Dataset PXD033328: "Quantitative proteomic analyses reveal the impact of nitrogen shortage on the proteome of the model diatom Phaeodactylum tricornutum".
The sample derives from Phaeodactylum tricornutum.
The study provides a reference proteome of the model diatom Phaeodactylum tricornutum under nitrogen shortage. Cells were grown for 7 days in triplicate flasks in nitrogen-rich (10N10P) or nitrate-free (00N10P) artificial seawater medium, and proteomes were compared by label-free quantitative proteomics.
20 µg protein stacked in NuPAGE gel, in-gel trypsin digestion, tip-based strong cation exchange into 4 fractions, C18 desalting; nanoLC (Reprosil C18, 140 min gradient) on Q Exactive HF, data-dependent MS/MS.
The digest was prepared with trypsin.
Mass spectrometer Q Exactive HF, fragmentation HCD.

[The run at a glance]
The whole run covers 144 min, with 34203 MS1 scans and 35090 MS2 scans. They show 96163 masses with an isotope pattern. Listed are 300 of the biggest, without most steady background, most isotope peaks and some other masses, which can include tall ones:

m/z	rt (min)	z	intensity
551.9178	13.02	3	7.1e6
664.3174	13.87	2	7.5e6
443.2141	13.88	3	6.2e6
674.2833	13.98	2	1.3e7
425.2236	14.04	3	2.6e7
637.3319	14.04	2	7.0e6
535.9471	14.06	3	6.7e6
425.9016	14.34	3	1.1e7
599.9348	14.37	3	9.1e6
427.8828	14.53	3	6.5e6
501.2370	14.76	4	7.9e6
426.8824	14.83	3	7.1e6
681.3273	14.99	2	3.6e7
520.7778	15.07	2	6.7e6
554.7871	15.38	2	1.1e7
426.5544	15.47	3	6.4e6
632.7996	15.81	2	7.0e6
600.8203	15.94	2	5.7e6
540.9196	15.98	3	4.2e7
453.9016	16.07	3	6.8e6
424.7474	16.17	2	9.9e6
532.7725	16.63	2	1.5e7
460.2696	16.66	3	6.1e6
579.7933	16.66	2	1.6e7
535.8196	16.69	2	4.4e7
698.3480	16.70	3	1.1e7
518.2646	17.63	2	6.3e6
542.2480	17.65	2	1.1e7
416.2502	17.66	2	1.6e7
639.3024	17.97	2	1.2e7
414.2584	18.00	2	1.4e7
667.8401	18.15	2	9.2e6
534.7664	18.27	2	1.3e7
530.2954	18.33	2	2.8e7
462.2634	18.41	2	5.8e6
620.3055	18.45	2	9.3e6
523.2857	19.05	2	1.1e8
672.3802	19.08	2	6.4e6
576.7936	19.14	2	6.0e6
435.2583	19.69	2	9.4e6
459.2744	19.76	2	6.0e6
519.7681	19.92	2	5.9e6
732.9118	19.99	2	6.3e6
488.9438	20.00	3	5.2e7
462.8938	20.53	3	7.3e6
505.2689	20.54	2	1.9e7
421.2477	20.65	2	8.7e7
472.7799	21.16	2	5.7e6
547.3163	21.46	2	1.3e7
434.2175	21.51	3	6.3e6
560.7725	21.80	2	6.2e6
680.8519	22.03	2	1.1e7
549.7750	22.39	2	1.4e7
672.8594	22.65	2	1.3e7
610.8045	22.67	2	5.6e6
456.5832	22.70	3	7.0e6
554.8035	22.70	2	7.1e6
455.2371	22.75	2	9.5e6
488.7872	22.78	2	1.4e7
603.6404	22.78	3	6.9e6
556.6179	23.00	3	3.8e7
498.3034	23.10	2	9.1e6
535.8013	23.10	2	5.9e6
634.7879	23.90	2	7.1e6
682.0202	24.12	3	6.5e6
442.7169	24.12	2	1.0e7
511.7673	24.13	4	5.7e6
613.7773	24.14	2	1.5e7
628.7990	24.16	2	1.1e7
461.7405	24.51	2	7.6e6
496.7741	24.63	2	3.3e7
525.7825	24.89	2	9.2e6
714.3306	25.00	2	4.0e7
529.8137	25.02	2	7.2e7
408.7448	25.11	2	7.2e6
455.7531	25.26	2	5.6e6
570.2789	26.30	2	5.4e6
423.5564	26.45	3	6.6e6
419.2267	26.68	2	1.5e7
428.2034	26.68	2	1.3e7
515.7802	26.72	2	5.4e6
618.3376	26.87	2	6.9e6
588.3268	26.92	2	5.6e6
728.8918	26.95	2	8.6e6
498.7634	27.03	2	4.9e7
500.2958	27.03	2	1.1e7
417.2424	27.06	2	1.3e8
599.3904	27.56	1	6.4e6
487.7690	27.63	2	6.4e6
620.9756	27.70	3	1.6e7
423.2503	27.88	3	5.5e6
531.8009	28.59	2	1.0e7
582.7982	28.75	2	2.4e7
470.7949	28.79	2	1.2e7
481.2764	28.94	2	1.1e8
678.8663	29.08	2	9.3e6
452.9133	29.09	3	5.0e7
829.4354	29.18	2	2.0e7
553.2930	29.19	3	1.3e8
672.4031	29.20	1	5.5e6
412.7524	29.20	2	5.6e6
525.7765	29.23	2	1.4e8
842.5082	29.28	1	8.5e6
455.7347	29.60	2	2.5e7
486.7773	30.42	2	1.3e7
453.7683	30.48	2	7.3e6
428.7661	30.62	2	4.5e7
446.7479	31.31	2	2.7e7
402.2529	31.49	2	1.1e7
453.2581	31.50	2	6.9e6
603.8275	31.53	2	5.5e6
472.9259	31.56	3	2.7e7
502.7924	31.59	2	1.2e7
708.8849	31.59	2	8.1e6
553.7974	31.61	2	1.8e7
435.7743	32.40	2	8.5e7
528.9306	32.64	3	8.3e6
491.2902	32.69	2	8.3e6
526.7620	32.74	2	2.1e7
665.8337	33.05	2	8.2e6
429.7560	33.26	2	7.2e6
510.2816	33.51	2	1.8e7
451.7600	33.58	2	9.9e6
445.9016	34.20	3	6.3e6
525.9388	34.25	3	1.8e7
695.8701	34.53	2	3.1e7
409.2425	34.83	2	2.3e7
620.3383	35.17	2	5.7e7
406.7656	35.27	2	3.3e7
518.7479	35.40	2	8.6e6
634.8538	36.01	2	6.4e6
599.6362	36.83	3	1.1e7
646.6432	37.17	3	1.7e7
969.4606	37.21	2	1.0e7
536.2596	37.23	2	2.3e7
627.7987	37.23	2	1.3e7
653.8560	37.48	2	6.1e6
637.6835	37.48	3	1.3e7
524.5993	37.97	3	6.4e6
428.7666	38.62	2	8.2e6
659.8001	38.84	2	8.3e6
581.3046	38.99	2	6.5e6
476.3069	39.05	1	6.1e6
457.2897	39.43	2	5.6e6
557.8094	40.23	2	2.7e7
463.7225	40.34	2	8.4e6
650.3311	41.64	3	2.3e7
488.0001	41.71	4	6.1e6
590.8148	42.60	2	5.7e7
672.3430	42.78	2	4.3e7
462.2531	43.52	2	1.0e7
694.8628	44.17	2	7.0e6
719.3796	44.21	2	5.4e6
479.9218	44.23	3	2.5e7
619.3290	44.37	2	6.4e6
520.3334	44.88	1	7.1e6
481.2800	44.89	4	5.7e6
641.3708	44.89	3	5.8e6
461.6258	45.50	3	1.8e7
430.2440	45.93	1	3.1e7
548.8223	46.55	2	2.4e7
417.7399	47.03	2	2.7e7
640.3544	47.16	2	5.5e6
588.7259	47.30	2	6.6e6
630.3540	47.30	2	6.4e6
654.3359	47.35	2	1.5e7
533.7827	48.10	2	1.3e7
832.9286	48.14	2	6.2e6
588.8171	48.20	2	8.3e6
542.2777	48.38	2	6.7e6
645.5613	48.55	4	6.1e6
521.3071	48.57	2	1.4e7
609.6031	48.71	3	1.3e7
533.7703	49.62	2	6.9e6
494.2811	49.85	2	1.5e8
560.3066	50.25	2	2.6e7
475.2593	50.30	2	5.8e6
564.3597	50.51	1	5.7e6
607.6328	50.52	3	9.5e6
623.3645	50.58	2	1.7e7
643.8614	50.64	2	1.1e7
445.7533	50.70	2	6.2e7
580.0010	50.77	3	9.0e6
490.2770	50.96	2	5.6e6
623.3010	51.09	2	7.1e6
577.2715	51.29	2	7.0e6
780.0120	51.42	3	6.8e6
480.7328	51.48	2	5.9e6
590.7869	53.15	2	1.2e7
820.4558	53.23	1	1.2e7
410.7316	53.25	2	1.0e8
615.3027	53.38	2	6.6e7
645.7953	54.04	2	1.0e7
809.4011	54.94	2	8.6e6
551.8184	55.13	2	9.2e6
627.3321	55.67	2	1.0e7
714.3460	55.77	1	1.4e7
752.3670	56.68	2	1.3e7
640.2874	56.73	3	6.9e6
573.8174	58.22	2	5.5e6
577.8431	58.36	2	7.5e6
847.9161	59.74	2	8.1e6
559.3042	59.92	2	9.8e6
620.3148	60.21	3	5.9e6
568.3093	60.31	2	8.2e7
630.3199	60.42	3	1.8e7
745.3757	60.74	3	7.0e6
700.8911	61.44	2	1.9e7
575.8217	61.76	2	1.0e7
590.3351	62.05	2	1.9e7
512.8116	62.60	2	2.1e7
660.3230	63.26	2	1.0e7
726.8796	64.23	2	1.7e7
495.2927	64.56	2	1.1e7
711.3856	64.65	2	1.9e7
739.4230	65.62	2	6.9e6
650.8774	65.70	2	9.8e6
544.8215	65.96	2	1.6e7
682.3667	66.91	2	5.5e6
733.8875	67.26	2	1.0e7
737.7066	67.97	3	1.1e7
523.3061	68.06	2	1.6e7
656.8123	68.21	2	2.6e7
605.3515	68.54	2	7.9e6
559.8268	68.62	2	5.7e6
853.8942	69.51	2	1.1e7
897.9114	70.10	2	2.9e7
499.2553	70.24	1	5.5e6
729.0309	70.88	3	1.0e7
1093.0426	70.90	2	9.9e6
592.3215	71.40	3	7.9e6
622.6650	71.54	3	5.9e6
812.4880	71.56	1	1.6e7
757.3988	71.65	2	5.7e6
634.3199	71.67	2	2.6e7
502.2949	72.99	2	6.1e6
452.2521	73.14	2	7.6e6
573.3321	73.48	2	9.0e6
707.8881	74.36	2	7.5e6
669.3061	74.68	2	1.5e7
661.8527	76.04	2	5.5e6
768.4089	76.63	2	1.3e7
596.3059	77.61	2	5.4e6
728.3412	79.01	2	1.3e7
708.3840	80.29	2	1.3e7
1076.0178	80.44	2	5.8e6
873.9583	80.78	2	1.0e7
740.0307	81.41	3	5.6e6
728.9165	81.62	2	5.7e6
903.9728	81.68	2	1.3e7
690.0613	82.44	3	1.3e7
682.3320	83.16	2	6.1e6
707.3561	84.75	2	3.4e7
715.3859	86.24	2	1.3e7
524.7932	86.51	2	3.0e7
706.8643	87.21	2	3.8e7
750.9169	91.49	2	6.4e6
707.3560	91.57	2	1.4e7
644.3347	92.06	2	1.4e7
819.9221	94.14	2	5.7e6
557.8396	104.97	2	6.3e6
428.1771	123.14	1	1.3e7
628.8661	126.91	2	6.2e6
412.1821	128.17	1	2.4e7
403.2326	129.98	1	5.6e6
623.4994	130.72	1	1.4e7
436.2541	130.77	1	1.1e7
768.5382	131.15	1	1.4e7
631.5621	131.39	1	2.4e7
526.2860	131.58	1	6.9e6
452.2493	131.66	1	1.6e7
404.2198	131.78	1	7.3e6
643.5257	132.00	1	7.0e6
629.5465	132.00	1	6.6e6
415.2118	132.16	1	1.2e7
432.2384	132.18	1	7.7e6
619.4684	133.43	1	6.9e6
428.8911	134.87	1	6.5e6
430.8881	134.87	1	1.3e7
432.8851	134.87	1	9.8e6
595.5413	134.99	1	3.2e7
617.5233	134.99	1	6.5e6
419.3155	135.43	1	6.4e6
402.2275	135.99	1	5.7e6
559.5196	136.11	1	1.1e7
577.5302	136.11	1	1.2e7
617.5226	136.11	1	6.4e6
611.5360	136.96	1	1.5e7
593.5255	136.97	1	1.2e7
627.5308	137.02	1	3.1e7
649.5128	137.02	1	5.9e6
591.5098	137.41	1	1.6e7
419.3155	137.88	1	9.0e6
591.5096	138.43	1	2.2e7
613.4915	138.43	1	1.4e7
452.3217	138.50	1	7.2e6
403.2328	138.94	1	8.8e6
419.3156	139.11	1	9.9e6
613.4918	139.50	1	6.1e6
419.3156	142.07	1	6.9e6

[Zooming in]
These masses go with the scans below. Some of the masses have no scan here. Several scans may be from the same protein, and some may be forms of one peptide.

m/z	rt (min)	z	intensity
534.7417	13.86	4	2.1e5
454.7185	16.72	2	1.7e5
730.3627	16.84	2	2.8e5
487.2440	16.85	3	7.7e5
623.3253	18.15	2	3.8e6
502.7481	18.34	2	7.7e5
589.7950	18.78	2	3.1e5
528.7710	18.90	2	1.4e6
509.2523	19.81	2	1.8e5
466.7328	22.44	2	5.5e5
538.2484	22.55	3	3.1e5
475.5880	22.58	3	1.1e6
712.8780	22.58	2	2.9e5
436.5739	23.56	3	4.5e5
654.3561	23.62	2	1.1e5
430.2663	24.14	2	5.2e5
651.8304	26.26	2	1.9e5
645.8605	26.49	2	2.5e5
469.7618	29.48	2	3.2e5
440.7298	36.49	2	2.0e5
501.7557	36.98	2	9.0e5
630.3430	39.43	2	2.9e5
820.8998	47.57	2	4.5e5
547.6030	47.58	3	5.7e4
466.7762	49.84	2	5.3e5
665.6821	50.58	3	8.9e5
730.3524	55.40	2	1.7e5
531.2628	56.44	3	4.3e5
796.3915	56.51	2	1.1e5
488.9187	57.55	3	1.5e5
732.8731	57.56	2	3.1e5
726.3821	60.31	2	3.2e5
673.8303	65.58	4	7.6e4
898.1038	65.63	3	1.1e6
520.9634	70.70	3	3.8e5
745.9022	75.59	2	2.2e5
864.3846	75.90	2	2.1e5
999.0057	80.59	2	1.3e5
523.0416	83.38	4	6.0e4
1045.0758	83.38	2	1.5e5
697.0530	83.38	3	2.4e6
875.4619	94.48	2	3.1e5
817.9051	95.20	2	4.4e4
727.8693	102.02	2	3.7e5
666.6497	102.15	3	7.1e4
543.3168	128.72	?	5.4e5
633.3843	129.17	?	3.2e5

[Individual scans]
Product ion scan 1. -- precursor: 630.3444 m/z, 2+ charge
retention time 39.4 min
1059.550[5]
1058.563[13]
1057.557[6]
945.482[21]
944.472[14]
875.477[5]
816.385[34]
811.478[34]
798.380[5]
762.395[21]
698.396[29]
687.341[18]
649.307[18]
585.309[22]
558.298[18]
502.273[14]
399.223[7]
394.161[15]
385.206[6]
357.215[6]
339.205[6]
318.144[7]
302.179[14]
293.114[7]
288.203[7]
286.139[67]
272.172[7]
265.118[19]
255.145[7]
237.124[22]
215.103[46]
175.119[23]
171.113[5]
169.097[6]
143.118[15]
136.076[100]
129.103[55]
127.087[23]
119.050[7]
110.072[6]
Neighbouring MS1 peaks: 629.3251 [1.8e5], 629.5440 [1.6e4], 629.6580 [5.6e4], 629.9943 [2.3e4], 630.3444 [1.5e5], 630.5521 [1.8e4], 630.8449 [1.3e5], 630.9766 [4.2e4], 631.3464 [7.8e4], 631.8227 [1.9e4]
Matched peaks:
m/z 175.12: y1 +R
m/z 502.27: y5
m/z 649.31: y6 +M[Oxidation]
m/z 762.40: y7 +L
m/z 875.48: y8 +L
m/z 215.10: b2 +VD
m/z 286.14: b3 +A
m/z 385.21: b4 +V
m/z 585.31: y6-CH4SO
m/z 698.40: y7-CH4SO
m/z 811.48: y8-CH4SO
m/z 357.22: a4
m/z 399.22: int. DAVL
Match: VDAVLLM[Oxidation]GGNVR, 0.50; else VDAVLIM[Oxidation]GGNVR, 0.50
Protein: 5'-Nucleotidase or metallophosphoesterase (PHATR_44174, B5Y5K9)

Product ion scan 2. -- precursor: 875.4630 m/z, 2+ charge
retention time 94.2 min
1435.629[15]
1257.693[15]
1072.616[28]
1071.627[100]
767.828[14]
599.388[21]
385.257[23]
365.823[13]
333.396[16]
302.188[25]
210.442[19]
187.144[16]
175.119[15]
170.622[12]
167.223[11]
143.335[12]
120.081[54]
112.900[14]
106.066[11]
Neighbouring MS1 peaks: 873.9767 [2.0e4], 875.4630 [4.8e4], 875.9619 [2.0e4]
Matched peaks:
m/z 175.12: y1 +R
m/z 385.26: y3 +PL
m/z 599.39: y5 +TI
m/z 1071.63: y9
m/z 120.08: imm. F
Match: GTFTSGQPFLDTIPLR, 0.90
Protein: Parahox neighbor (PHATRDRAFT_49522, B7GAW6)

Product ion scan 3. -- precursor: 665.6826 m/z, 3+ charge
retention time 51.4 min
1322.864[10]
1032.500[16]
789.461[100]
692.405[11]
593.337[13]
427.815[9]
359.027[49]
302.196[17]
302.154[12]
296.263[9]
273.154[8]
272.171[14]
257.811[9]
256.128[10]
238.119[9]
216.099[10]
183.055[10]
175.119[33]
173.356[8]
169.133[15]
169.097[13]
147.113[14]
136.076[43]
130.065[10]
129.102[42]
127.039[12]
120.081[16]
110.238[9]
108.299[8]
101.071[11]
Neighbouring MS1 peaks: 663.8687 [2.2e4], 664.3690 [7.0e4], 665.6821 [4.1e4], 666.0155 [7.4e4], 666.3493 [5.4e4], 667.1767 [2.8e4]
Matched peaks:
m/z 175.12: y1 +R
m/z 593.34: y5
m/z 692.41: y6 +V
m/z 789.46: y7 +P
m/z 256.13: b3 +SAP
m/z 238.12: b3-H2O
m/z 216.10: int. SGA
m/z 101.07: imm. Q
m/z 120.08: imm. F
Match: SAPPSAPSGAPASQPVFLGTR, 0.90
Protein: dihydrolipoyllysine-residue succinyltransferase (PTTT1_LOCUS31782, A0A8J9SZL0)

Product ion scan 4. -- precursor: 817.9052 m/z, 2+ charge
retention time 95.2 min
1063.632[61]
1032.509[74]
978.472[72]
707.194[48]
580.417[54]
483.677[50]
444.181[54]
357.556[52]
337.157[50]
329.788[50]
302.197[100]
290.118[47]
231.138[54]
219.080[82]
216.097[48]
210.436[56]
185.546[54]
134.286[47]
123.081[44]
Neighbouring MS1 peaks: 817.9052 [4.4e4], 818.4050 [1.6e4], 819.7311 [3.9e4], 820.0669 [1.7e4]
Matched peaks:
m/z 1032.51: y9
m/z 219.08: b2 +M[Oxidation]A
m/z 290.12: b3 +A
Match: M[Oxidation]AASLLDELSDLQGR, 0.60
Protein: Transcription elongation factor SPT5 (PHATRDRAFT_47388, B7G376), if the peptide is right

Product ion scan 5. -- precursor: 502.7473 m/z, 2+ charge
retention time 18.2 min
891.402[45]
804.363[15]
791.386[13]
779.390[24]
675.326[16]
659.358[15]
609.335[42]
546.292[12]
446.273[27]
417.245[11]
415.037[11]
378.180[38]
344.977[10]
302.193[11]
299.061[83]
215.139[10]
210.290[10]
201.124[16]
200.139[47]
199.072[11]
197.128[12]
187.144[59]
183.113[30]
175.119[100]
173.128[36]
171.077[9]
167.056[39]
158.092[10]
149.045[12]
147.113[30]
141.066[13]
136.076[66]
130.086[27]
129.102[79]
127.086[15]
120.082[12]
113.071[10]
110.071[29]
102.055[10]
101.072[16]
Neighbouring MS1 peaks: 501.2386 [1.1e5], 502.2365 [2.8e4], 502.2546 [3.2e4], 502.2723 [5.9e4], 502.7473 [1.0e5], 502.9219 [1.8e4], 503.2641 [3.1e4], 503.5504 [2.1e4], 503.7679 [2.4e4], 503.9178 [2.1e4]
Matched peaks:
m/z 175.12: y1 +R
m/z 417.25: y3 +IE
m/z 546.29: y4 +E
m/z 675.33: y5 +E
m/z 804.36: y6 +E
m/z 891.40: y7 +S
m/z 201.12: b2 +LS
m/z 158.09: y1-NH3
m/z 183.11: b2-H2O
m/z 173.13: a2
m/z 102.06: imm. E
Match: LSEEEIER, 0.99
Protein: ER luminal binding protein (BiP, B7FUB7)

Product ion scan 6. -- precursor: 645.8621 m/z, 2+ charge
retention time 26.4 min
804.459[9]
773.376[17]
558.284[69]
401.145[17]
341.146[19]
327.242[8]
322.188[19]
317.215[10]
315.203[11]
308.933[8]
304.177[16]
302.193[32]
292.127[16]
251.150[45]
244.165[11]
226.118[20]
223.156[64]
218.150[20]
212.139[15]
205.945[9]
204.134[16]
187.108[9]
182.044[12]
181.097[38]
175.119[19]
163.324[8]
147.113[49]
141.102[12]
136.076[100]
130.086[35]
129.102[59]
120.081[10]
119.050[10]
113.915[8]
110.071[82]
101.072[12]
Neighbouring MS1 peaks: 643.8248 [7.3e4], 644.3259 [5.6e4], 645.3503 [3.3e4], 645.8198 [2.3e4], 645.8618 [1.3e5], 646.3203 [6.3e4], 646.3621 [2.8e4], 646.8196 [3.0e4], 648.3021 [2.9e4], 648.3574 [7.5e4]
Matched peaks:
m/z 147.11: y1 +K
m/z 218.15: y2 +A
m/z 558.28: y6
m/z 251.15: b2 +HL
m/z 322.19: b3 +A
m/z 129.10: y1-H2O
m/z 130.09: y1-NH3
m/z 304.18: b3-H2O
m/z 223.16: a2
m/z 226.12: int. APG
m/z 341.15: int. PGAD
m/z 101.07: imm. Q
m/z 110.07: imm. H
Match: HLAVQLAPGADAK, 0.90
Protein: RNA helicase (PHATRDRAFT_27821, B7G0R3)

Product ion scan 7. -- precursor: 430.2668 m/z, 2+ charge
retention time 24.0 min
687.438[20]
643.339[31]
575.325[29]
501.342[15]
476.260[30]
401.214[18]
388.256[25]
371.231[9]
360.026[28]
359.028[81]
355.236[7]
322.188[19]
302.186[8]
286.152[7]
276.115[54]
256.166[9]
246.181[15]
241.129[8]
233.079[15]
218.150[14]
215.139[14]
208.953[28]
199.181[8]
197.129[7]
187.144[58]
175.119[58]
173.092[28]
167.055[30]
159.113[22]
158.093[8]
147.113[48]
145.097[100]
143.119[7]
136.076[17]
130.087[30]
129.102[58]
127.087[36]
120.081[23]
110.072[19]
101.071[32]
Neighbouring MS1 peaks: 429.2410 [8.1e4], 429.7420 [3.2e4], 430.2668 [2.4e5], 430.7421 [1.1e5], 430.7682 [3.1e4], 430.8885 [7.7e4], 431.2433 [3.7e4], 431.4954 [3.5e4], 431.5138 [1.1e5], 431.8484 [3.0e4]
Matched peaks:
m/z 147.11: y1 +K
m/z 246.18: y2 +V
m/z 388.26: y4 +AA
m/z 501.34: y5 +I
m/z 687.44: y7 +SV
m/z 173.09: b2 +TA
m/z 129.10: y1-H2O
m/z 130.09: y1-NH3
m/z 371.23: y4-NH3
m/z 145.10: a2
m/z 256.17: int. IAA
m/z 355.24: int. VIAA
Match: TASVIAAVK, 0.99
Protein: Malate dehydrogenase (PTTT1_LOCUS14472, A0A8J9S640)

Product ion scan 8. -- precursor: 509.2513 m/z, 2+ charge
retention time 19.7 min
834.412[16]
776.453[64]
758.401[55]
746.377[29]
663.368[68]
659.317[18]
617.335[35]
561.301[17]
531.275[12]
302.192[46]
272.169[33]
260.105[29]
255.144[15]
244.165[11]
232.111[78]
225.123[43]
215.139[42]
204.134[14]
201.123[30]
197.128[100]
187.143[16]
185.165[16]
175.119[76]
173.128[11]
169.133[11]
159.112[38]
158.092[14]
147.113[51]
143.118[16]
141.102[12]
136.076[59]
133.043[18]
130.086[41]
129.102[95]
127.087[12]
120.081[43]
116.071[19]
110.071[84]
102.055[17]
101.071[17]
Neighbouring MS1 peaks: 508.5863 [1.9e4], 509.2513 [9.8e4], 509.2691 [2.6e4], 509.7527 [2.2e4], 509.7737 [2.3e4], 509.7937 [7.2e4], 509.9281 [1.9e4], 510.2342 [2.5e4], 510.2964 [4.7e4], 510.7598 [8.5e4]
Matched peaks:
m/z 175.12: y1 +R
m/z 272.17: y2 +P
m/z 531.28: y4 +C[Carbamidomethyl]V
m/z 659.32: y5 +Q
m/z 758.40: y6 +V
m/z 260.11: b2 +C[Carbamidomethyl]V
m/z 158.09: y1-NH3
m/z 255.14: y2-NH3
m/z 133.04: a1
m/z 232.11: a2
m/z 101.07: imm. Q
Match: C[Carbamidomethyl]VVQC[Carbamidomethyl]VPR, 0.90
Protein: Transcription elongation factor SPT5 (PHATRDRAFT_47388, B7G376)

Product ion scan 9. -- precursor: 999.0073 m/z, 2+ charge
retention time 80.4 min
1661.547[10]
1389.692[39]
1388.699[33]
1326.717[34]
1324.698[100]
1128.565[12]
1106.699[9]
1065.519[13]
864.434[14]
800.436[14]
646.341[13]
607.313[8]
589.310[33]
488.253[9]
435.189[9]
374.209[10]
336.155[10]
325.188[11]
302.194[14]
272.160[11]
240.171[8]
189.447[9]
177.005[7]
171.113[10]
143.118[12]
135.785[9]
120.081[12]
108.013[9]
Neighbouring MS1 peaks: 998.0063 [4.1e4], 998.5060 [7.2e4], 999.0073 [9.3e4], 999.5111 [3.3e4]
Matched peaks:
m/z 589.31: y5
m/z 646.34: y6 +G
m/z 864.43: y8 +AF
m/z 1388.70: y13
m/z 171.11: b2 +GI
m/z 272.16: b3 +T
m/z 607.31: b6 +SFT
m/z 800.44: y8-CH4SO
m/z 1324.70: y13-CH4SO
m/z 488.25: b5-H2O
m/z 1389.69: b14-NH3
m/z 143.12: a2
m/z 325.19: int. PVQ
m/z 336.16: int. TSF
m/z 120.08: imm. F
Match: GITSFTPVQAEAFGPVM[Oxidation]AR as its M+2 isotope, 0.90
Protein: RNA helicase (PHATRDRAFT_27821, B7G0R3)

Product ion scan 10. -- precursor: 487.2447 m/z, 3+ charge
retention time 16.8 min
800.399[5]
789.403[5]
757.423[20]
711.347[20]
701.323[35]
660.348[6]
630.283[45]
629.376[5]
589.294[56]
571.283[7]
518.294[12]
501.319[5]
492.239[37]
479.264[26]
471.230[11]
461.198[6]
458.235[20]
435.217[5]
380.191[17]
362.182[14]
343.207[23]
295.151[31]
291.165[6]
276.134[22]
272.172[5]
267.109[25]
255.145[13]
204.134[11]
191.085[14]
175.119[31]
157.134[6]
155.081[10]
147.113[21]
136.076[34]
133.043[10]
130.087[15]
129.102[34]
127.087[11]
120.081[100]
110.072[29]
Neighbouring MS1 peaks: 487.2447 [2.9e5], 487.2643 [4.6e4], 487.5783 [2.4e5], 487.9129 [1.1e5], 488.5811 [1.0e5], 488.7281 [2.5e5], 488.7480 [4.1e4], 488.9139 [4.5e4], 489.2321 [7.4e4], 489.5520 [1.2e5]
Matched peaks:
m/z 147.11: y1 +K
m/z 204.13: y2 +G
m/z 291.17: y3 +S
m/z 435.22: y5 +GS
m/z 492.24: y6 +G
m/z 589.29: y7 +P
m/z 295.15: y7^2+
m/z 267.11: b2 +HE
m/z 380.19: b3 +L
m/z 479.26: b4 +V
m/z 800.40: b7 +YSA
m/z 129.10: y1-H2O
m/z 130.09: y1-NH3
m/z 571.28: y7-H2O
m/z 362.18: b3-H2O
m/z 711.35: b6-H2O
m/z 127.09: int. PG-CO
m/z 155.08: int. PG
m/z 110.07: imm. H
m/z 136.08: imm. Y
Match: HELVYSAAPGGSSGK, 0.99
Protein: Plastid lipid-associated protein/fibrillin conserved domain-containing protein (PTTT1_LOCUS33676, A0A8J9T7L4)

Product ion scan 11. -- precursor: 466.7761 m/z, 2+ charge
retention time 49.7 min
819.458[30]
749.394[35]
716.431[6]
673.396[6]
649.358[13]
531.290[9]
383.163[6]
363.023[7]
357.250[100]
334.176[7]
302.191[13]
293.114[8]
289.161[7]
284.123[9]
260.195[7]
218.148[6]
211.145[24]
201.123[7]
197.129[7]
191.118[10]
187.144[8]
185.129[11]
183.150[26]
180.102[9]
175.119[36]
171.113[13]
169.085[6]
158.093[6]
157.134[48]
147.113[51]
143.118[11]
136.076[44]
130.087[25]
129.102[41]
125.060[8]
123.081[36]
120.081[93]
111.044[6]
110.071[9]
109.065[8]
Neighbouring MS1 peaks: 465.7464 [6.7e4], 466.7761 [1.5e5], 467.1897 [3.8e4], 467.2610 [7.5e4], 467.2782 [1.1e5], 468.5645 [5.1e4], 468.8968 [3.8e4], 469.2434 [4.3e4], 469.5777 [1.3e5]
Matched peaks:
m/z 147.11: y1 +K
m/z 260.20: y2 +I
m/z 357.25: y3 +P
m/z 649.36: y5 +YE
m/z 819.46: y7 +GL
m/z 171.11: b2 +LG
m/z 129.10: y1-H2O
m/z 130.09: y1-NH3
m/z 143.12: a2
m/z 334.18: int. GLY
m/z 136.08: imm. Y
Match: LGLYEPIK, 0.99
Protein: Uncharacterized protein (PTTT1_LOCUS12726, A0A8J9S1X8)

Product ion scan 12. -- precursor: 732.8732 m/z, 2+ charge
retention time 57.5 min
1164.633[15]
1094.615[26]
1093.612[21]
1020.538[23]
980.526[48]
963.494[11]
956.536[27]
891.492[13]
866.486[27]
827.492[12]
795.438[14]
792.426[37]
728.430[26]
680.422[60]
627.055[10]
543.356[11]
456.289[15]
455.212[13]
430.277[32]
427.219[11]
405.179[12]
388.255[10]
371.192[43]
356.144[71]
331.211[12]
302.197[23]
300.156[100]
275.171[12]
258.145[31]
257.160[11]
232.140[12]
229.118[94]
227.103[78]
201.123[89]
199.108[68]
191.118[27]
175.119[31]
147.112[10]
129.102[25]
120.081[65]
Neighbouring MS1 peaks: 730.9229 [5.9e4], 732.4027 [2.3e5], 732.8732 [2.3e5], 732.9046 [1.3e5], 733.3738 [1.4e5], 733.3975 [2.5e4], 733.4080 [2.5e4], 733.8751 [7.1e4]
Matched peaks:
m/z 147.11: y1 +K
m/z 275.17: y2 +Q
m/z 388.26: y3 +L
m/z 792.43: y7
m/z 891.49: y8 +V
m/z 1020.54: y9 +E
m/z 129.10: y1-H2O
m/z 257.16: y2-H2O
m/z 258.15: y2-NH3
m/z 728.43: y7-CH4SO
m/z 827.49: y8-CH4SO
m/z 956.54: y9-CH4SO
m/z 191.12: a2
m/z 120.08: imm. F
Match: FAPEEVSAM[Oxidation]VLQK, 0.99
Protein: ER luminal binding protein (BiP, B7FUB7)
Probable second peptide in the scan: DLAALNADHIVVGR [z=2] - y1 175.12, b2 229.12, y2 232.14, b3 300.16, y3 331.21, b4 371.19, y4 430.28, y5 543.36, y6 680.42, y8 866.49, y9 980.53, y10 1093.61

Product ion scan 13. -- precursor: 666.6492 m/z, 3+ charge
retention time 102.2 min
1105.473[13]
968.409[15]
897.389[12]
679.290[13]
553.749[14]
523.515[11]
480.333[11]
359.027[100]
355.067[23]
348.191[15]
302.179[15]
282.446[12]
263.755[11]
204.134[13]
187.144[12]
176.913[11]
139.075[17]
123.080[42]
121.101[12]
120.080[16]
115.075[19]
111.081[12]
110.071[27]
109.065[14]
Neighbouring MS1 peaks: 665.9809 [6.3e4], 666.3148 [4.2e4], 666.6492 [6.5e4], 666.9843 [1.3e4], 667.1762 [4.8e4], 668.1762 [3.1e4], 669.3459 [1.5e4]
Matched peaks:
m/z 204.13: y2 +GK
m/z 348.19: y4 +GS
m/z 679.29: y7 +DTD
m/z 897.39: y9 +FA
m/z 1105.47: y11 +HA
m/z 110.07: imm. H
m/z 120.08: imm. F
Match: ETTLAEFVHAFADTDGSGK as its M+2 isotope, 0.90
Protein: 5'-Nucleotidase or metallophosphoesterase (PHATR_44174, B5Y5K9)

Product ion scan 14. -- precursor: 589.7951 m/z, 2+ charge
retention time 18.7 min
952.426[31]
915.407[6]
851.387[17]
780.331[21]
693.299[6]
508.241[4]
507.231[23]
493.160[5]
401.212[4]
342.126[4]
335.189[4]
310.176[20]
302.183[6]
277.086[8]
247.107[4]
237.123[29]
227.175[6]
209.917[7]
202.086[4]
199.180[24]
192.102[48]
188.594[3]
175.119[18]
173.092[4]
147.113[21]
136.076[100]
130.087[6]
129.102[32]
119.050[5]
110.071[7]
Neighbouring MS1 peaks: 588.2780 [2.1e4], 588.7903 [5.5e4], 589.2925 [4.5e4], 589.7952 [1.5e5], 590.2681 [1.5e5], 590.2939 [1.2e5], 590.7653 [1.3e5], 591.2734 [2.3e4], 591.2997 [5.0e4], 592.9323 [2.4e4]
Matched peaks:
m/z 175.12: y1 +R
m/z 507.23: y4 +ATC[Carbamidomethyl]
m/z 693.30: y6 +AD
m/z 780.33: y7 +S
m/z 227.18: b2 +LL
m/z 199.18: a2
Match: LLTASADATC[Carbamidomethyl]R, 0.99
Protein: Serine-threonine kinase receptor-associated protein (PTTT1_LOCUS19441, A0A8J9SUN8)

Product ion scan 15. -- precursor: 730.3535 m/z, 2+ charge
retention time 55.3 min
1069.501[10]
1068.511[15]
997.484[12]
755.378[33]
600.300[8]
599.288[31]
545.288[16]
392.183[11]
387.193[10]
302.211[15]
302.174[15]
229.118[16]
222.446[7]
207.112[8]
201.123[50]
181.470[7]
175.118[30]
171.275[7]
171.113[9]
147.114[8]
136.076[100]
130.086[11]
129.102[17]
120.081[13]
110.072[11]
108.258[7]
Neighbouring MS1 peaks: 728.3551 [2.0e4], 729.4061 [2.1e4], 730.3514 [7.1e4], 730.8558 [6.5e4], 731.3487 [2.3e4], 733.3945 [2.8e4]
Matched peaks:
m/z 175.12: y1 +R
m/z 599.29: y5
m/z 755.38: y7 +GV
m/z 997.48: y9 +NQ
m/z 1068.51: y10 +A
m/z 229.12: b2 +DL
m/z 392.18: b3 +Y
m/z 201.12: a2
m/z 120.08: imm. F
m/z 136.08: imm. Y
Match: DLYANQGVGGFYR, 0.99
Protein: Uncharacterized protein (PTTT1_LOCUS12726, A0A8J9S1X8)

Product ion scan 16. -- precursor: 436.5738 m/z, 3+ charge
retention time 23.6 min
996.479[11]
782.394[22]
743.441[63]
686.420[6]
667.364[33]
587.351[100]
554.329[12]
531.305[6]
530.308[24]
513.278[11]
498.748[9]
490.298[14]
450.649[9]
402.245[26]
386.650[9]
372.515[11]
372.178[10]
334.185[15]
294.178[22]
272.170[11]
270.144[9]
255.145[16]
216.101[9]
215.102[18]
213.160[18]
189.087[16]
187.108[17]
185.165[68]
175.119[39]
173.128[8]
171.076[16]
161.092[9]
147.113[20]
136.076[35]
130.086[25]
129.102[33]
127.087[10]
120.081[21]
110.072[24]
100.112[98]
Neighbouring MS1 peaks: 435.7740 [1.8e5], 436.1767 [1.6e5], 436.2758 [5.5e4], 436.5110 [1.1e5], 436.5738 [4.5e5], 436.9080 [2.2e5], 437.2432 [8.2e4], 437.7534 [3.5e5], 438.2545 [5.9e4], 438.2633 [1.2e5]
Matched peaks:
m/z 175.12: y1 +R
m/z 402.25: y4 +GVA
m/z 530.31: y5 +Q
m/z 667.36: y6 +H
m/z 334.19: y6^2+
m/z 782.39: y7 +D
m/z 996.48: y9 +DV
m/z 498.75: y9^2+
m/z 213.16: b2 +VL
m/z 513.28: y5-NH3
m/z 185.17: a2
m/z 110.07: imm. H
Match: VLVDVDHQGVAR, 0.99
Protein: Enoyl-CoA hydratase/isomerase domain-containing protein (PTTT1_LOCUS49086, A0A8J9TY42)

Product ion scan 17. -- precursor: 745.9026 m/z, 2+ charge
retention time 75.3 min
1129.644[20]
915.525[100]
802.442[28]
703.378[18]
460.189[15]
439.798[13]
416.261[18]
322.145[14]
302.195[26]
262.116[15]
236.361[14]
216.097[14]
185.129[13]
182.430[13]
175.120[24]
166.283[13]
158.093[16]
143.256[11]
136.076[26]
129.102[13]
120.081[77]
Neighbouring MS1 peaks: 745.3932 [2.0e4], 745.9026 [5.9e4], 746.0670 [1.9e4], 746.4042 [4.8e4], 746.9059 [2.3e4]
Matched peaks:
m/z 175.12: y1 +R
m/z 416.26: y4 +VAA
m/z 703.38: y7 +ATD
m/z 802.44: y8 +V
m/z 915.53: y9 +L
m/z 216.10: b3 +SGA
m/z 158.09: y1-NH3
m/z 460.19: b5-NH3
m/z 262.12: int. FN
m/z 120.08: imm. F
Match: SGAFNVLVATDVAAR, 0.90
Protein: RNA helicase (PHATRDRAFT_27821, B7G0R3)

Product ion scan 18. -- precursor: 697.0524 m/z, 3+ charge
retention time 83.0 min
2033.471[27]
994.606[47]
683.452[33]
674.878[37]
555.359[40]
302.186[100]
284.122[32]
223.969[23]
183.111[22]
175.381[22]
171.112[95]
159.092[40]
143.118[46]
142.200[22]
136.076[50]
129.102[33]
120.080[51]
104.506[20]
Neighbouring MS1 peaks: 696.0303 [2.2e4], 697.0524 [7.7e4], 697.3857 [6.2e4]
Matched peaks:
m/z 555.36: y5
m/z 683.45: y6 +K
m/z 994.61: y9 +PVD
m/z 674.88: y13^2+
m/z 171.11: b2 +AV
m/z 143.12: a2
m/z 284.12: int. DPA
m/z 159.09: imm. W
Match: AVIGWVDPADAPVDKPGLLR, 0.90
Protein: Uncharacterized protein (PTTT1_LOCUS39300, A0A8J9SEX7)

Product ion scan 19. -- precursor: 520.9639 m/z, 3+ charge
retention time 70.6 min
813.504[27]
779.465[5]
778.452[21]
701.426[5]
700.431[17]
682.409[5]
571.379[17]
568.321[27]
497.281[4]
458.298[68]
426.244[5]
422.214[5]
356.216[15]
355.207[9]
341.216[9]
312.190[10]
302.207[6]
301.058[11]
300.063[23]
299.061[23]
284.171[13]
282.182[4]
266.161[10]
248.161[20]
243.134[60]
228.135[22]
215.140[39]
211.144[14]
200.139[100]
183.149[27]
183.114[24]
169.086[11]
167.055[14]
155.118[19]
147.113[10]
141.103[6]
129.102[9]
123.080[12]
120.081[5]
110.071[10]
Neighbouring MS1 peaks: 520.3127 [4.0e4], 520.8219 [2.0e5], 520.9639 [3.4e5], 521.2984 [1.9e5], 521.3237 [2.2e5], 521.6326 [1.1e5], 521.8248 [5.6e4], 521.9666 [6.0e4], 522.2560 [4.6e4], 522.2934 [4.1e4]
Matched peaks:
m/z 147.11: y1 +K
m/z 284.17: y2 +H
m/z 355.21: y3 +A
m/z 426.24: y4 +A
m/z 497.28: y5 +A
m/z 568.32: y6 +A
m/z 778.45: y8 +PI
m/z 243.13: b2 +IE
m/z 356.22: b3 +L
m/z 129.10: y1-H2O
m/z 266.16: y2-H2O
m/z 215.14: a2
m/z 282.18: int. PIA
m/z 110.07: imm. H
Match: IELEIANPIAAAAHK, 0.99
Protein: RNA helicase (PHATRDRAFT_27821, B7G0R3)
Probable second peptide in the scan: NLIELPITK [z=2] - b2 228.14, y2 248.16, b3 341.22, y4 458.30, y5 571.38, y7 813.50

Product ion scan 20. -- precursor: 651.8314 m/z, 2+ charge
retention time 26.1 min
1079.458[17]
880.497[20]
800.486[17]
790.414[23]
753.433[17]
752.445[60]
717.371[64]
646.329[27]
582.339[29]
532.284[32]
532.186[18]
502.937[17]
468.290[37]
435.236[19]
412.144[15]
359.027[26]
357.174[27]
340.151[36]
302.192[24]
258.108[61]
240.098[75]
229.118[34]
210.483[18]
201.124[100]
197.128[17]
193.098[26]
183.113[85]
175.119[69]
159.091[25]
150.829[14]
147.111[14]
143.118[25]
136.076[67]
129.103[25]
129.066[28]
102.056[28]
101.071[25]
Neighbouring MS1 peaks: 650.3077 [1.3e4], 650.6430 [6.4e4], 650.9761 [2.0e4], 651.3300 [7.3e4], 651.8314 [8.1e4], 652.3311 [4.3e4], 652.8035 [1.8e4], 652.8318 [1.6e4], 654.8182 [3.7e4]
Matched peaks:
m/z 175.12: y1 +R
m/z 435.24: y3 +IM[Oxidation]
m/z 532.28: y4 +P
m/z 646.33: y5 +N
m/z 717.37: y6 +A
m/z 229.12: b2 +EV
m/z 468.29: y4-CH4SO
m/z 880.50: y8-CH4SO
m/z 340.15: b3-H2O
m/z 102.06: a1
m/z 201.12: a2
m/z 357.17: int. VEQ
m/z 101.07: imm. Q
Match: EVEQVANPIM[Oxidation]R as its M+1 isotope, 0.99
Protein: ER luminal binding protein (BiP, B7FUB7)

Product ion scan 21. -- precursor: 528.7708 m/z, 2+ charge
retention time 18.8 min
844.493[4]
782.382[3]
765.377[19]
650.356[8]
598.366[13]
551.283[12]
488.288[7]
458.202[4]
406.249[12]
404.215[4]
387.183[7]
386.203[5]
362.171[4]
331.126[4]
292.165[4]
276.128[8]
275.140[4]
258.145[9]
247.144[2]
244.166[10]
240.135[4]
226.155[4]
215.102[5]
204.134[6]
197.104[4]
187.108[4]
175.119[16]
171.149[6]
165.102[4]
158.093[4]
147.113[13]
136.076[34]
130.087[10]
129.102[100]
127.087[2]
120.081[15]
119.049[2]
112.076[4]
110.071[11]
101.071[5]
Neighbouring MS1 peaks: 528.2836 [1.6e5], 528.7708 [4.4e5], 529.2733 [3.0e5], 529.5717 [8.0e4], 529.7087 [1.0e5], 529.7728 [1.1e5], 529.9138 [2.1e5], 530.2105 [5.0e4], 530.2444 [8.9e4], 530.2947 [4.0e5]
Matched peaks:
m/z 147.11: y1 +K
m/z 404.22: y3 +QE
m/z 551.28: y4 +F
m/z 650.36: y5 +V
m/z 765.38: y6 +D
m/z 292.17: b2 +YK
m/z 129.10: y1-H2O
m/z 130.09: y1-NH3
m/z 258.15: y2-H2O
m/z 386.20: y3-H2O
m/z 387.18: y3-NH3
m/z 275.14: b2-NH3
m/z 362.17: int. DVF
m/z 101.07: imm. Q
m/z 120.08: imm. F
m/z 136.08: imm. Y
Match: YKDVFQEK, 0.99
Protein: dihydrolipoyllysine-residue succinyltransferase (PTTT1_LOCUS31782, A0A8J9SZL0)

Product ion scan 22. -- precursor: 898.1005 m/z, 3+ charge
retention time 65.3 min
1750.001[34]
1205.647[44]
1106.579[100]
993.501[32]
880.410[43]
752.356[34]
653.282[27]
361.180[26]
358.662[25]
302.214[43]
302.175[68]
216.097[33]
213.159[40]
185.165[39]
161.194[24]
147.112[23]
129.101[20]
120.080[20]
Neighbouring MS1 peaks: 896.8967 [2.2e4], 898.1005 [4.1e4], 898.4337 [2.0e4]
Matched peaks:
m/z 361.18: y3 +GER
m/z 653.28: y5 +YE
m/z 752.36: y6 +V
m/z 880.41: y7 +Q
m/z 993.50: y8 +I
m/z 1106.58: y9 +L
m/z 1205.65: y10 +V
m/z 216.10: b2 +SQ
m/z 185.17: int. VL-CO
m/z 213.16: int. VL
m/z 120.08: imm. F
Match: SQTFSTHQDNQNVVLIQVYEGER, 0.90
Protein: ER luminal binding protein (BiP, B7FUB7)

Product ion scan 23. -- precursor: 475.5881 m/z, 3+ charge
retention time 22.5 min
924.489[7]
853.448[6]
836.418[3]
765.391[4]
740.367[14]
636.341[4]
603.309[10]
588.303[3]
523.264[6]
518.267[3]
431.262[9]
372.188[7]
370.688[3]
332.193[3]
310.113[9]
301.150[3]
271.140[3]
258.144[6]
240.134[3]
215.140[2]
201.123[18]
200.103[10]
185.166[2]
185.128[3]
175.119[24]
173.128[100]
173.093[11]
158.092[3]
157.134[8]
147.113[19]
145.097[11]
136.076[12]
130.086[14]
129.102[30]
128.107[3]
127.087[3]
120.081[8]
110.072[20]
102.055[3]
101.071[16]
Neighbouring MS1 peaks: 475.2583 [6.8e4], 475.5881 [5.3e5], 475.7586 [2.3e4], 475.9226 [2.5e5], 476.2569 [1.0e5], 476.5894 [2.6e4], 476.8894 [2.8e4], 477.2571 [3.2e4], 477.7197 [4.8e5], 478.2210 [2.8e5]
Matched peaks:
m/z 147.11: y1 +K
m/z 332.19: y3 +GQ
m/z 431.26: y4 +V
m/z 603.31: y6 +GD
m/z 740.37: y7 +H
m/z 370.69: y7^2+
m/z 853.45: y8 +L
m/z 924.49: y9 +A
m/z 201.12: b2 +SL
m/z 129.10: y1-H2O
m/z 130.09: y1-NH3
m/z 258.14: y2-NH3
m/z 836.42: y8-NH3
m/z 518.27: y10-NH3^2+
m/z 173.13: a2
m/z 145.10: int. TA-CO
m/z 157.13: int. AL-CO
m/z 173.09: int. TA
m/z 185.13: int. AL
m/z 200.10: int. AQ
m/z 215.14: int. LT
m/z 271.14: int. AQA
m/z 301.15: int. TAQ
m/z 310.11: int. HGD
m/z 372.19: int. TAQA
m/z 101.07: imm. Q
m/z 110.07: imm. H
Match: SLTAQALHGDVGQK, 0.99
Protein: RNA helicase (PHATRDRAFT_27821, B7G0R3)

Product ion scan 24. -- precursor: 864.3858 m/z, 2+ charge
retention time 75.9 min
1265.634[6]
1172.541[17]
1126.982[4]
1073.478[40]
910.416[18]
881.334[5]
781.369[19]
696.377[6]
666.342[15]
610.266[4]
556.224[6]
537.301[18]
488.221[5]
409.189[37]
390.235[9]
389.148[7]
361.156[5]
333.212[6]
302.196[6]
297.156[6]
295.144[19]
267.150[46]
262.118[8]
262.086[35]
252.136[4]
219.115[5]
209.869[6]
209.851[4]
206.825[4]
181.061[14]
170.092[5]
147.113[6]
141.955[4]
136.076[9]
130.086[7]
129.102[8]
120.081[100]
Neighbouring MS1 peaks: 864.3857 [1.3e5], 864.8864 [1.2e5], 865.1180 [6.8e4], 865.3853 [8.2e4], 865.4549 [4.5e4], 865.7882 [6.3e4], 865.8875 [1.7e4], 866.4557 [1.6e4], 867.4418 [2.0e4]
Matched peaks:
m/z 147.11: y1 +K
m/z 333.21: y3 +SV
m/z 390.24: y4 +G
m/z 537.30: y5 +F
m/z 666.34: y6 +E
m/z 781.37: y7 +D
m/z 910.42: y8 +E
m/z 1073.48: y9 +Y
m/z 1172.54: y10 +V
m/z 295.14: b2 +FF
m/z 409.19: b3 +N
m/z 556.22: b4 +M[Oxidation]
m/z 129.10: y1-H2O
m/z 130.09: y1-NH3
m/z 267.15: a2
m/z 262.09: int. NM[Oxidation]
m/z 262.12: int. FN
m/z 361.16: int. NM[Oxidation]V
m/z 120.08: imm. F
m/z 136.08: imm. Y
Match: FFNM[Oxidation]VYEDEFGSVK, 0.99
Protein: Serine-threonine kinase receptor-associated protein (PTTT1_LOCUS19441, A0A8J9SUN8)

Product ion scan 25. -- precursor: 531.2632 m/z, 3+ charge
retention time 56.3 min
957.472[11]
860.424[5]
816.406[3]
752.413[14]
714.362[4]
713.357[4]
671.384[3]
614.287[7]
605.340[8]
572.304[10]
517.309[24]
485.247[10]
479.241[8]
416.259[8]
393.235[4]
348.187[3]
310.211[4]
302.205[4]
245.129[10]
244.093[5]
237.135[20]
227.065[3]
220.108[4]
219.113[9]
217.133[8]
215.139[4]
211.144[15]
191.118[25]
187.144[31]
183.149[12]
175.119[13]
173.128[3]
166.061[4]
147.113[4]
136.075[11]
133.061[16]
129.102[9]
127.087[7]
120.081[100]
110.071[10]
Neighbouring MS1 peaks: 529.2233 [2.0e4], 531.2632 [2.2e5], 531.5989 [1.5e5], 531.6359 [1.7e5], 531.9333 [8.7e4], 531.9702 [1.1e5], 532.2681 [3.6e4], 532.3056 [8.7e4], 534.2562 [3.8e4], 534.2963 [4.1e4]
Matched peaks:
m/z 147.11: y1 +K
m/z 348.19: y3 +NS
m/z 485.25: y4 +H
m/z 614.29: y5 +E
m/z 713.36: y6 +V
m/z 860.42: y7 +F
m/z 957.47: y8 +P
m/z 479.24: y8^2+
m/z 219.11: b2 +FA
m/z 129.10: y1-H2O
m/z 191.12: a2
m/z 187.14: int. TI-CO
m/z 215.14: int. TI
m/z 217.13: int. PF-CO
m/z 245.13: int. PF
m/z 110.07: imm. H
m/z 120.08: imm. F
Match: FATISDPFVEHNSK, 0.99
Protein: Serine-threonine kinase receptor-associated protein (PTTT1_LOCUS19441, A0A8J9SUN8)

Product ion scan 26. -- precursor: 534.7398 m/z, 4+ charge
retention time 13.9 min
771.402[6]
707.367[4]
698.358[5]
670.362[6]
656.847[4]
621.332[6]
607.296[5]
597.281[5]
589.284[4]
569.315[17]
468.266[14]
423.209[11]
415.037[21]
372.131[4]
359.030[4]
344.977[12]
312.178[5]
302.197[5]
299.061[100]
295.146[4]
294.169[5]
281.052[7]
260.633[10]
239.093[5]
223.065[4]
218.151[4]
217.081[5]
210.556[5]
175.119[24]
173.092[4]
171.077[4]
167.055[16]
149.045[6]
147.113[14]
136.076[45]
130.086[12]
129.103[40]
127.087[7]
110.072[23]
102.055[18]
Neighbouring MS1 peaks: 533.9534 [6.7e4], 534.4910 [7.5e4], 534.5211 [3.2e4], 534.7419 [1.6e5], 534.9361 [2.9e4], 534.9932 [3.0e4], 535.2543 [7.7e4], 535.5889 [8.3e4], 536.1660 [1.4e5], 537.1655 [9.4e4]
Matched peaks:
m/z 147.11: y1 +K
m/z 218.15: y2 +A
m/z 597.28: y11^2+
m/z 294.17: b2 +RH
m/z 423.21: b3 +E
m/z 260.63: b4^2+ +P
m/z 607.30: b5 +S
m/z 129.10: y1-H2O
m/z 130.09: y1-NH3
m/z 589.28: b5-H2O
m/z 295.15: b5-H2O^2+
m/z 102.06: imm. E
m/z 110.07: imm. H
m/z 136.08: imm. Y
Match: RHEPSYGDSEGSDHYTVAK as its M+1 isotope, 0.90
Protein: Tetratricopeptide SHNi-TPR domain-containing protein (PTTT1_LOCUS4168, A0A8J9SYD2)

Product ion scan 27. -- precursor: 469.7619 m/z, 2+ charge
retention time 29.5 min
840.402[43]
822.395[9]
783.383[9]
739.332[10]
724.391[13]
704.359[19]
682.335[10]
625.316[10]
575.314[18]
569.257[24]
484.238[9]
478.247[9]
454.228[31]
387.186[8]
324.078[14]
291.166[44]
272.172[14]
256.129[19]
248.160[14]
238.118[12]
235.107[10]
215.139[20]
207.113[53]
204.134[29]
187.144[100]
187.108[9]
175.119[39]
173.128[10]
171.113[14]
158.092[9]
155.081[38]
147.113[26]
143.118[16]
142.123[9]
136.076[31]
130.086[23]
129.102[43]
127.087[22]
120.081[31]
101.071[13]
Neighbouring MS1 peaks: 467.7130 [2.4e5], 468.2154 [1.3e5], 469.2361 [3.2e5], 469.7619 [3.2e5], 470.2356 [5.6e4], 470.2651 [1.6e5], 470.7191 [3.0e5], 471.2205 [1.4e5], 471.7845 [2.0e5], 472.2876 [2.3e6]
Matched peaks:
m/z 147.11: y1 +K
m/z 248.16: y2 +T
m/z 478.25: y4 +TE
m/z 625.32: y5 +F
m/z 724.39: y6 +V
m/z 215.14: b2 +TI
m/z 129.10: y1-H2O
m/z 130.09: y1-NH3
m/z 187.14: a2
m/z 120.08: imm. F
Match: TIVFTETK, 0.99
Protein: RNA helicase (PHATRDRAFT_27821, B7G0R3)

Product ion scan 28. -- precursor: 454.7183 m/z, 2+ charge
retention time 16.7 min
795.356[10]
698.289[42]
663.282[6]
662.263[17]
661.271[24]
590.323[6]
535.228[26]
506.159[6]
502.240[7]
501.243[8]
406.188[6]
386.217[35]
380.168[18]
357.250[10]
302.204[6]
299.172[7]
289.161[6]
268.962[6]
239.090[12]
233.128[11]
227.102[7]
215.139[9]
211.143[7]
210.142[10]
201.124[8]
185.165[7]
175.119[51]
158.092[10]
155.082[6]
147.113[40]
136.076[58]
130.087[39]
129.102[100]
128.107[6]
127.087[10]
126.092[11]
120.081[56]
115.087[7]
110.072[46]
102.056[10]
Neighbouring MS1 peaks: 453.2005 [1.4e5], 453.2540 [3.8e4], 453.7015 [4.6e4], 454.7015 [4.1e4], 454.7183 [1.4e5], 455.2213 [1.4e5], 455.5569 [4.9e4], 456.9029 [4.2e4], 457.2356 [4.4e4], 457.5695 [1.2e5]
Matched peaks:
m/z 175.12: y1 +R
m/z 406.19: y3 +AC[Carbamidomethyl]
m/z 535.23: y4 +E
m/z 698.29: y5 +Y
m/z 795.36: y6 +P
m/z 211.14: b2 +IP
m/z 158.09: y1-NH3
m/z 102.06: imm. E
m/z 136.08: imm. Y
Match: IPYEAC[Carbamidomethyl]R, 0.85
Protein: Uncharacterized protein (PHATR_36662, B5Y3B4)

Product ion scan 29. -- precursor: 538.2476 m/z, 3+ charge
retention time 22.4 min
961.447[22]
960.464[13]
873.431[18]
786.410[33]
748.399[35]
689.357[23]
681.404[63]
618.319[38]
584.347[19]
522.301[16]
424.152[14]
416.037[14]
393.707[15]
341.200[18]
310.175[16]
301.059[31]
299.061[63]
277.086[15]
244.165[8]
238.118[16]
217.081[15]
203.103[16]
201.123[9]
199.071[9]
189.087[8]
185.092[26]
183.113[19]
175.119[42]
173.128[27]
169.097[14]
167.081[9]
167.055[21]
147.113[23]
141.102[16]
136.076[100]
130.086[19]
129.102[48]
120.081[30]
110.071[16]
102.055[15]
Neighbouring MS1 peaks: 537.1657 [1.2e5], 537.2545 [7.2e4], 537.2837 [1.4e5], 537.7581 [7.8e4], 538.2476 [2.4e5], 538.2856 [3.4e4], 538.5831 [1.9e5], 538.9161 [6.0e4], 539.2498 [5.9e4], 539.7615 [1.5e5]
Matched peaks:
m/z 147.11: y1 +K
m/z 244.17: y2 +P
m/z 584.35: y5 +SRP
m/z 681.40: y6 +P
m/z 277.09: b2 +M[Oxidation]E
m/z 424.15: b3 +F
m/z 129.10: y1-H2O
m/z 130.09: y1-NH3
m/z 102.06: imm. E
m/z 120.08: imm. F
m/z 136.08: imm. Y
Match: M[Oxidation]EFSEEYPSRPPK, 0.99
Protein: UBC core domain-containing protein (PTTT1_LOCUS13898, A0A8J9S299)

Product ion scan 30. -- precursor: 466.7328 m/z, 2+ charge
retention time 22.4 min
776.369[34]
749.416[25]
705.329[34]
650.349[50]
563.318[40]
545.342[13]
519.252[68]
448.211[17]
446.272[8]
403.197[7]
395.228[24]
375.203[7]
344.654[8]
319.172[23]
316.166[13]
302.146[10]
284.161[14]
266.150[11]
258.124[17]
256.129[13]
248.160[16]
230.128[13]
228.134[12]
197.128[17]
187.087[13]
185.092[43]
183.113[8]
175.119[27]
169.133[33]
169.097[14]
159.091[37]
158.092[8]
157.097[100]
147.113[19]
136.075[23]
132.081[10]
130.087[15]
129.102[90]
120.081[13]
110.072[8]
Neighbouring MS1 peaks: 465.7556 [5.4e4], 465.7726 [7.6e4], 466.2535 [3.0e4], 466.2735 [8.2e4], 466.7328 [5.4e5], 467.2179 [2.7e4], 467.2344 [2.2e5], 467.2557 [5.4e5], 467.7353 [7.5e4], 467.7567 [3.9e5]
Matched peaks:
m/z 175.12: y1 +R
m/z 319.17: y3 +GS
m/z 448.21: y4 +E
m/z 519.25: y5 +A
m/z 705.33: y6 +W
m/z 776.37: y7 +A
m/z 157.10: b2 +GV
m/z 228.13: b3 +A
m/z 158.09: y1-NH3
m/z 302.15: y3-NH3
m/z 344.65: y6-NH3^2+
m/z 129.10: a2
m/z 230.13: int. AW-CO
m/z 258.12: int. AW
m/z 159.09: imm. W
Match: GVAWAEGSR, 0.99
Protein: Serine-threonine kinase receptor-associated protein (PTTT1_LOCUS19441, A0A8J9SUN8)

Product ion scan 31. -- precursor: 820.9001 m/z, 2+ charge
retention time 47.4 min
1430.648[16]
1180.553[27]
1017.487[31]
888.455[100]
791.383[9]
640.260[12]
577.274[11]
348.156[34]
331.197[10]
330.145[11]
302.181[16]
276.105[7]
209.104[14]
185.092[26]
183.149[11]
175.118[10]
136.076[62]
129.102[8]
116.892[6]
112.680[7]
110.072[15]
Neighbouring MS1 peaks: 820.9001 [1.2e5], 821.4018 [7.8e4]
Matched peaks:
m/z 175.12: y1 +R
m/z 577.27: y5
m/z 888.46: y8 +PLT
m/z 1017.49: y9 +E
m/z 1180.55: y10 +Y
m/z 1430.65: y12 +SY
m/z 183.15: a2
m/z 185.09: int. PS
m/z 330.15: int. PSY-H2O
m/z 348.16: int. PSY
m/z 640.26: int. PSYYE
m/z 136.08: imm. Y
Match: IPSYYEPLTSNNSR, 0.90
Protein: 5'-Nucleotidase or metallophosphoesterase (PHATR_44174, B5Y5K9)

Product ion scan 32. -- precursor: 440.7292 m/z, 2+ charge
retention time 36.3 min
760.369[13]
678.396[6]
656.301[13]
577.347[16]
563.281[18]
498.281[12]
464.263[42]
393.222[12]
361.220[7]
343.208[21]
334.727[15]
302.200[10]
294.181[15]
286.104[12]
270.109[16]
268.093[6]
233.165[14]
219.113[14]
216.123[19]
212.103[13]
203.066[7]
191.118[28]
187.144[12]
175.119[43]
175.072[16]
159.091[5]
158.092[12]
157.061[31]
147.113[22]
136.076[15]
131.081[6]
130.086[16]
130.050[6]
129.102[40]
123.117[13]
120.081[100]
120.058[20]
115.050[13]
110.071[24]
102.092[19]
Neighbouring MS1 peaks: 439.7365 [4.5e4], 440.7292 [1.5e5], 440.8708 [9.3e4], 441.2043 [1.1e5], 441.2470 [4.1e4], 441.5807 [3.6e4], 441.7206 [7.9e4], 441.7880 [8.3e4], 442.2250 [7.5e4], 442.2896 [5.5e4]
Matched peaks:
m/z 175.12: y1 +R
m/z 393.22: y3 +AF
m/z 464.26: y4 +A
m/z 577.35: y5 +L
m/z 678.40: y6 +T
m/z 203.07: b2 +DS
m/z 158.09: y1-NH3
m/z 286.10: b3-H2O
m/z 175.07: a2
m/z 120.08: imm. F
Match: DSTLAAFR, 0.99
Protein: RNA helicase (PHATRDRAFT_27821, B7G0R3)

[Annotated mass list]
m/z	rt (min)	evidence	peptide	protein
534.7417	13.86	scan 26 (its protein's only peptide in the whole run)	RHEPSYGDSEGSDHYTVAK as its M+1 isotope	Tetratricopeptide SHNi-TPR domain-containing protein (A0A8J9SYD2) (rests on one peptide)
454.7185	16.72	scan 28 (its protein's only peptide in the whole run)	IPYEAC[Carbamidomethyl]R	Uncharacterized protein (B5Y3B4) (rests on one peptide)
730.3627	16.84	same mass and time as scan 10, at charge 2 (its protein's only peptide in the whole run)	HELVYSAAPGGSSGK	Plastid lipid-associated protein/fibrillin conserved domain-containing protein (A0A8J9T7L4) (rests on one peptide)
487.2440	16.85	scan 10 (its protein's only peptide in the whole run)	HELVYSAAPGGSSGK	Plastid lipid-associated protein/fibrillin conserved domain-containing protein (A0A8J9T7L4) (rests on one peptide)
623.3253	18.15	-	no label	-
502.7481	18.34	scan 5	LSEEEIER	BiP
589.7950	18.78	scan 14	LLTASADATC[Carbamidomethyl]R	Serine-threonine kinase receptor-associated protein (A0A8J9SUN8)
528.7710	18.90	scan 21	YKDVFQEK	dihydrolipoyllysine-residue succinyltransferase (A0A8J9SZL0)
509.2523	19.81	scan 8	C[Carbamidomethyl]VVQC[Carbamidomethyl]VPR	Transcription elongation factor SPT5 (B7G376)
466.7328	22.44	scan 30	GVAWAEGSR	Serine-threonine kinase receptor-associated protein (A0A8J9SUN8)
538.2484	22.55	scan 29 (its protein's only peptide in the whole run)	M[Oxidation]EFSEEYPSRPPK	UBC core domain-containing protein (A0A8J9S299) (rests on one peptide)
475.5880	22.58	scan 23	SLTAQALHGDVGQK	RNA helicase (B7G0R3)
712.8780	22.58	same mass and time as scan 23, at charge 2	SLTAQALHGDVGQK	RNA helicase (B7G0R3)
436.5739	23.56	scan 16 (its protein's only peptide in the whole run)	VLVDVDHQGVAR	Enoyl-CoA hydratase/isomerase domain-containing protein (A0A8J9TY42) (rests on one peptide)
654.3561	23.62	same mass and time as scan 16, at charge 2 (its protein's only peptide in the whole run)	VLVDVDHQGVAR	Enoyl-CoA hydratase/isomerase domain-containing protein (A0A8J9TY42) (rests on one peptide)
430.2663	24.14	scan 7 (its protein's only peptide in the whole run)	TASVIAAVK	Malate dehydrogenase (A0A8J9S640) (rests on one peptide)
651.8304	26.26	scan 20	EVEQVANPIM[Oxidation]R as its M+1 isotope	BiP
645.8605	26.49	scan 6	HLAVQLAPGADAK	RNA helicase (B7G0R3)
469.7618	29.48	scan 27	TIVFTETK	RNA helicase (B7G0R3)
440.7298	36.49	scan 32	DSTLAAFR	RNA helicase (B7G0R3)
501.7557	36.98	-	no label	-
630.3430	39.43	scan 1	VDAVLLM[Oxidation]GGNVR (I or L uncertain)	5'-Nucleotidase or metallophosphoesterase (B5Y5K9)
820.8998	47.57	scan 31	IPSYYEPLTSNNSR	5'-Nucleotidase or metallophosphoesterase (B5Y5K9)
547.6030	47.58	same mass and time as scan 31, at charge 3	IPSYYEPLTSNNSR	5'-Nucleotidase or metallophosphoesterase (B5Y5K9)
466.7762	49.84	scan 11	LGLYEPIK	Uncharacterized protein (A0A8J9S1X8)
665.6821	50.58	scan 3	SAPPSAPSGAPASQPVFLGTR	dihydrolipoyllysine-residue succinyltransferase (A0A8J9SZL0)
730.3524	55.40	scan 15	DLYANQGVGGFYR	Uncharacterized protein (A0A8J9S1X8)
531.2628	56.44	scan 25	FATISDPFVEHNSK	Serine-threonine kinase receptor-associated protein (A0A8J9SUN8)
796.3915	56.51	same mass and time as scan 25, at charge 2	FATISDPFVEHNSK	Serine-threonine kinase receptor-associated protein (A0A8J9SUN8)
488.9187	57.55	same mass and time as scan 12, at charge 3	FAPEEVSAM[Oxidation]VLQK	BiP
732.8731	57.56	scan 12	FAPEEVSAM[Oxidation]VLQK	BiP
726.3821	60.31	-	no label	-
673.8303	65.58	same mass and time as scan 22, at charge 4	SQTFSTHQDNQNVVLIQVYEGER	BiP
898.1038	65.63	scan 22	SQTFSTHQDNQNVVLIQVYEGER	BiP
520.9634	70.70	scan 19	IELEIANPIAAAAHK	RNA helicase (B7G0R3)
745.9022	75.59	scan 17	SGAFNVLVATDVAAR	RNA helicase (B7G0R3)
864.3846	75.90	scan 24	FFNM[Oxidation]VYEDEFGSVK	Serine-threonine kinase receptor-associated protein (A0A8J9SUN8)
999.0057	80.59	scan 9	GITSFTPVQAEAFGPVM[Oxidation]AR as its M+2 isotope	RNA helicase (B7G0R3)
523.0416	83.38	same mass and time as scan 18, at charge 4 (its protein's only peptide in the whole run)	AVIGWVDPADAPVDKPGLLR	Uncharacterized protein (A0A8J9SEX7) (rests on one peptide)
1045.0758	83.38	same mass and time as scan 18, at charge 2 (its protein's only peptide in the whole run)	AVIGWVDPADAPVDKPGLLR	Uncharacterized protein (A0A8J9SEX7) (rests on one peptide)
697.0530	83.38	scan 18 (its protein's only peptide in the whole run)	AVIGWVDPADAPVDKPGLLR	Uncharacterized protein (A0A8J9SEX7) (rests on one peptide)
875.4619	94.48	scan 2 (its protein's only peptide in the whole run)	GTFTSGQPFLDTIPLR	Parahox neighbor (B7GAW6) (rests on one peptide)
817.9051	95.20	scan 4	M[Oxidation]AASLLDELSDLQGR (uncertain)	Transcription elongation factor SPT5 (B7G376), if the peptide is right
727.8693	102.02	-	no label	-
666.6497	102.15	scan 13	ETTLAEFVHAFADTDGSGK as its M+2 isotope	5'-Nucleotidase or metallophosphoesterase (B5Y5K9)
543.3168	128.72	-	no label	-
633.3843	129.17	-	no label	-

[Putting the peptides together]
- Scans 1, 13 and 31: 3 peptides of 5'-Nucleotidase or metallophosphoesterase (PHATR_44174, B5Y5K9). These scans cover residues 384-395, 1070-1083 and 1312-1330 of its 1370 residues.
- Scans 3 and 21: 2 peptides of dihydrolipoyllysine-residue succinyltransferase (PTTT1_LOCUS31782, A0A8J9SZL0). These scans cover residues 125-145 and 191-198 of its 379 residues.
- Scans 5, 12, 20 and 22: 4 peptides of ER luminal binding protein (BiP, B7FUB7). These scans cover residues 142-154, 452-474, 537-544 and 627-637 of its 659 residues.
- Scans 6, 9, 17, 19, 23, 27 and 32: 7 peptides of RNA helicase (PHATRDRAFT_27821, B7G0R3). These scans cover residues 156-174, 374-386, 407-421, 438-445, 459-472 and 475-497 of its 822 residues.
- Scans 11 and 15: 2 peptides of Uncharacterized protein (PTTT1_LOCUS12726, A0A8J9S1X8). These scans cover residues 49-56 and 114-126 of its 255 residues.
- Scans 14, 24, 25 and 30: 4 peptides of Serine-threonine kinase receptor-associated protein (PTTT1_LOCUS19441, A0A8J9SUN8). These scans cover residues 66-76, 97-105, 107-120 and 272-285 of its 293 residues.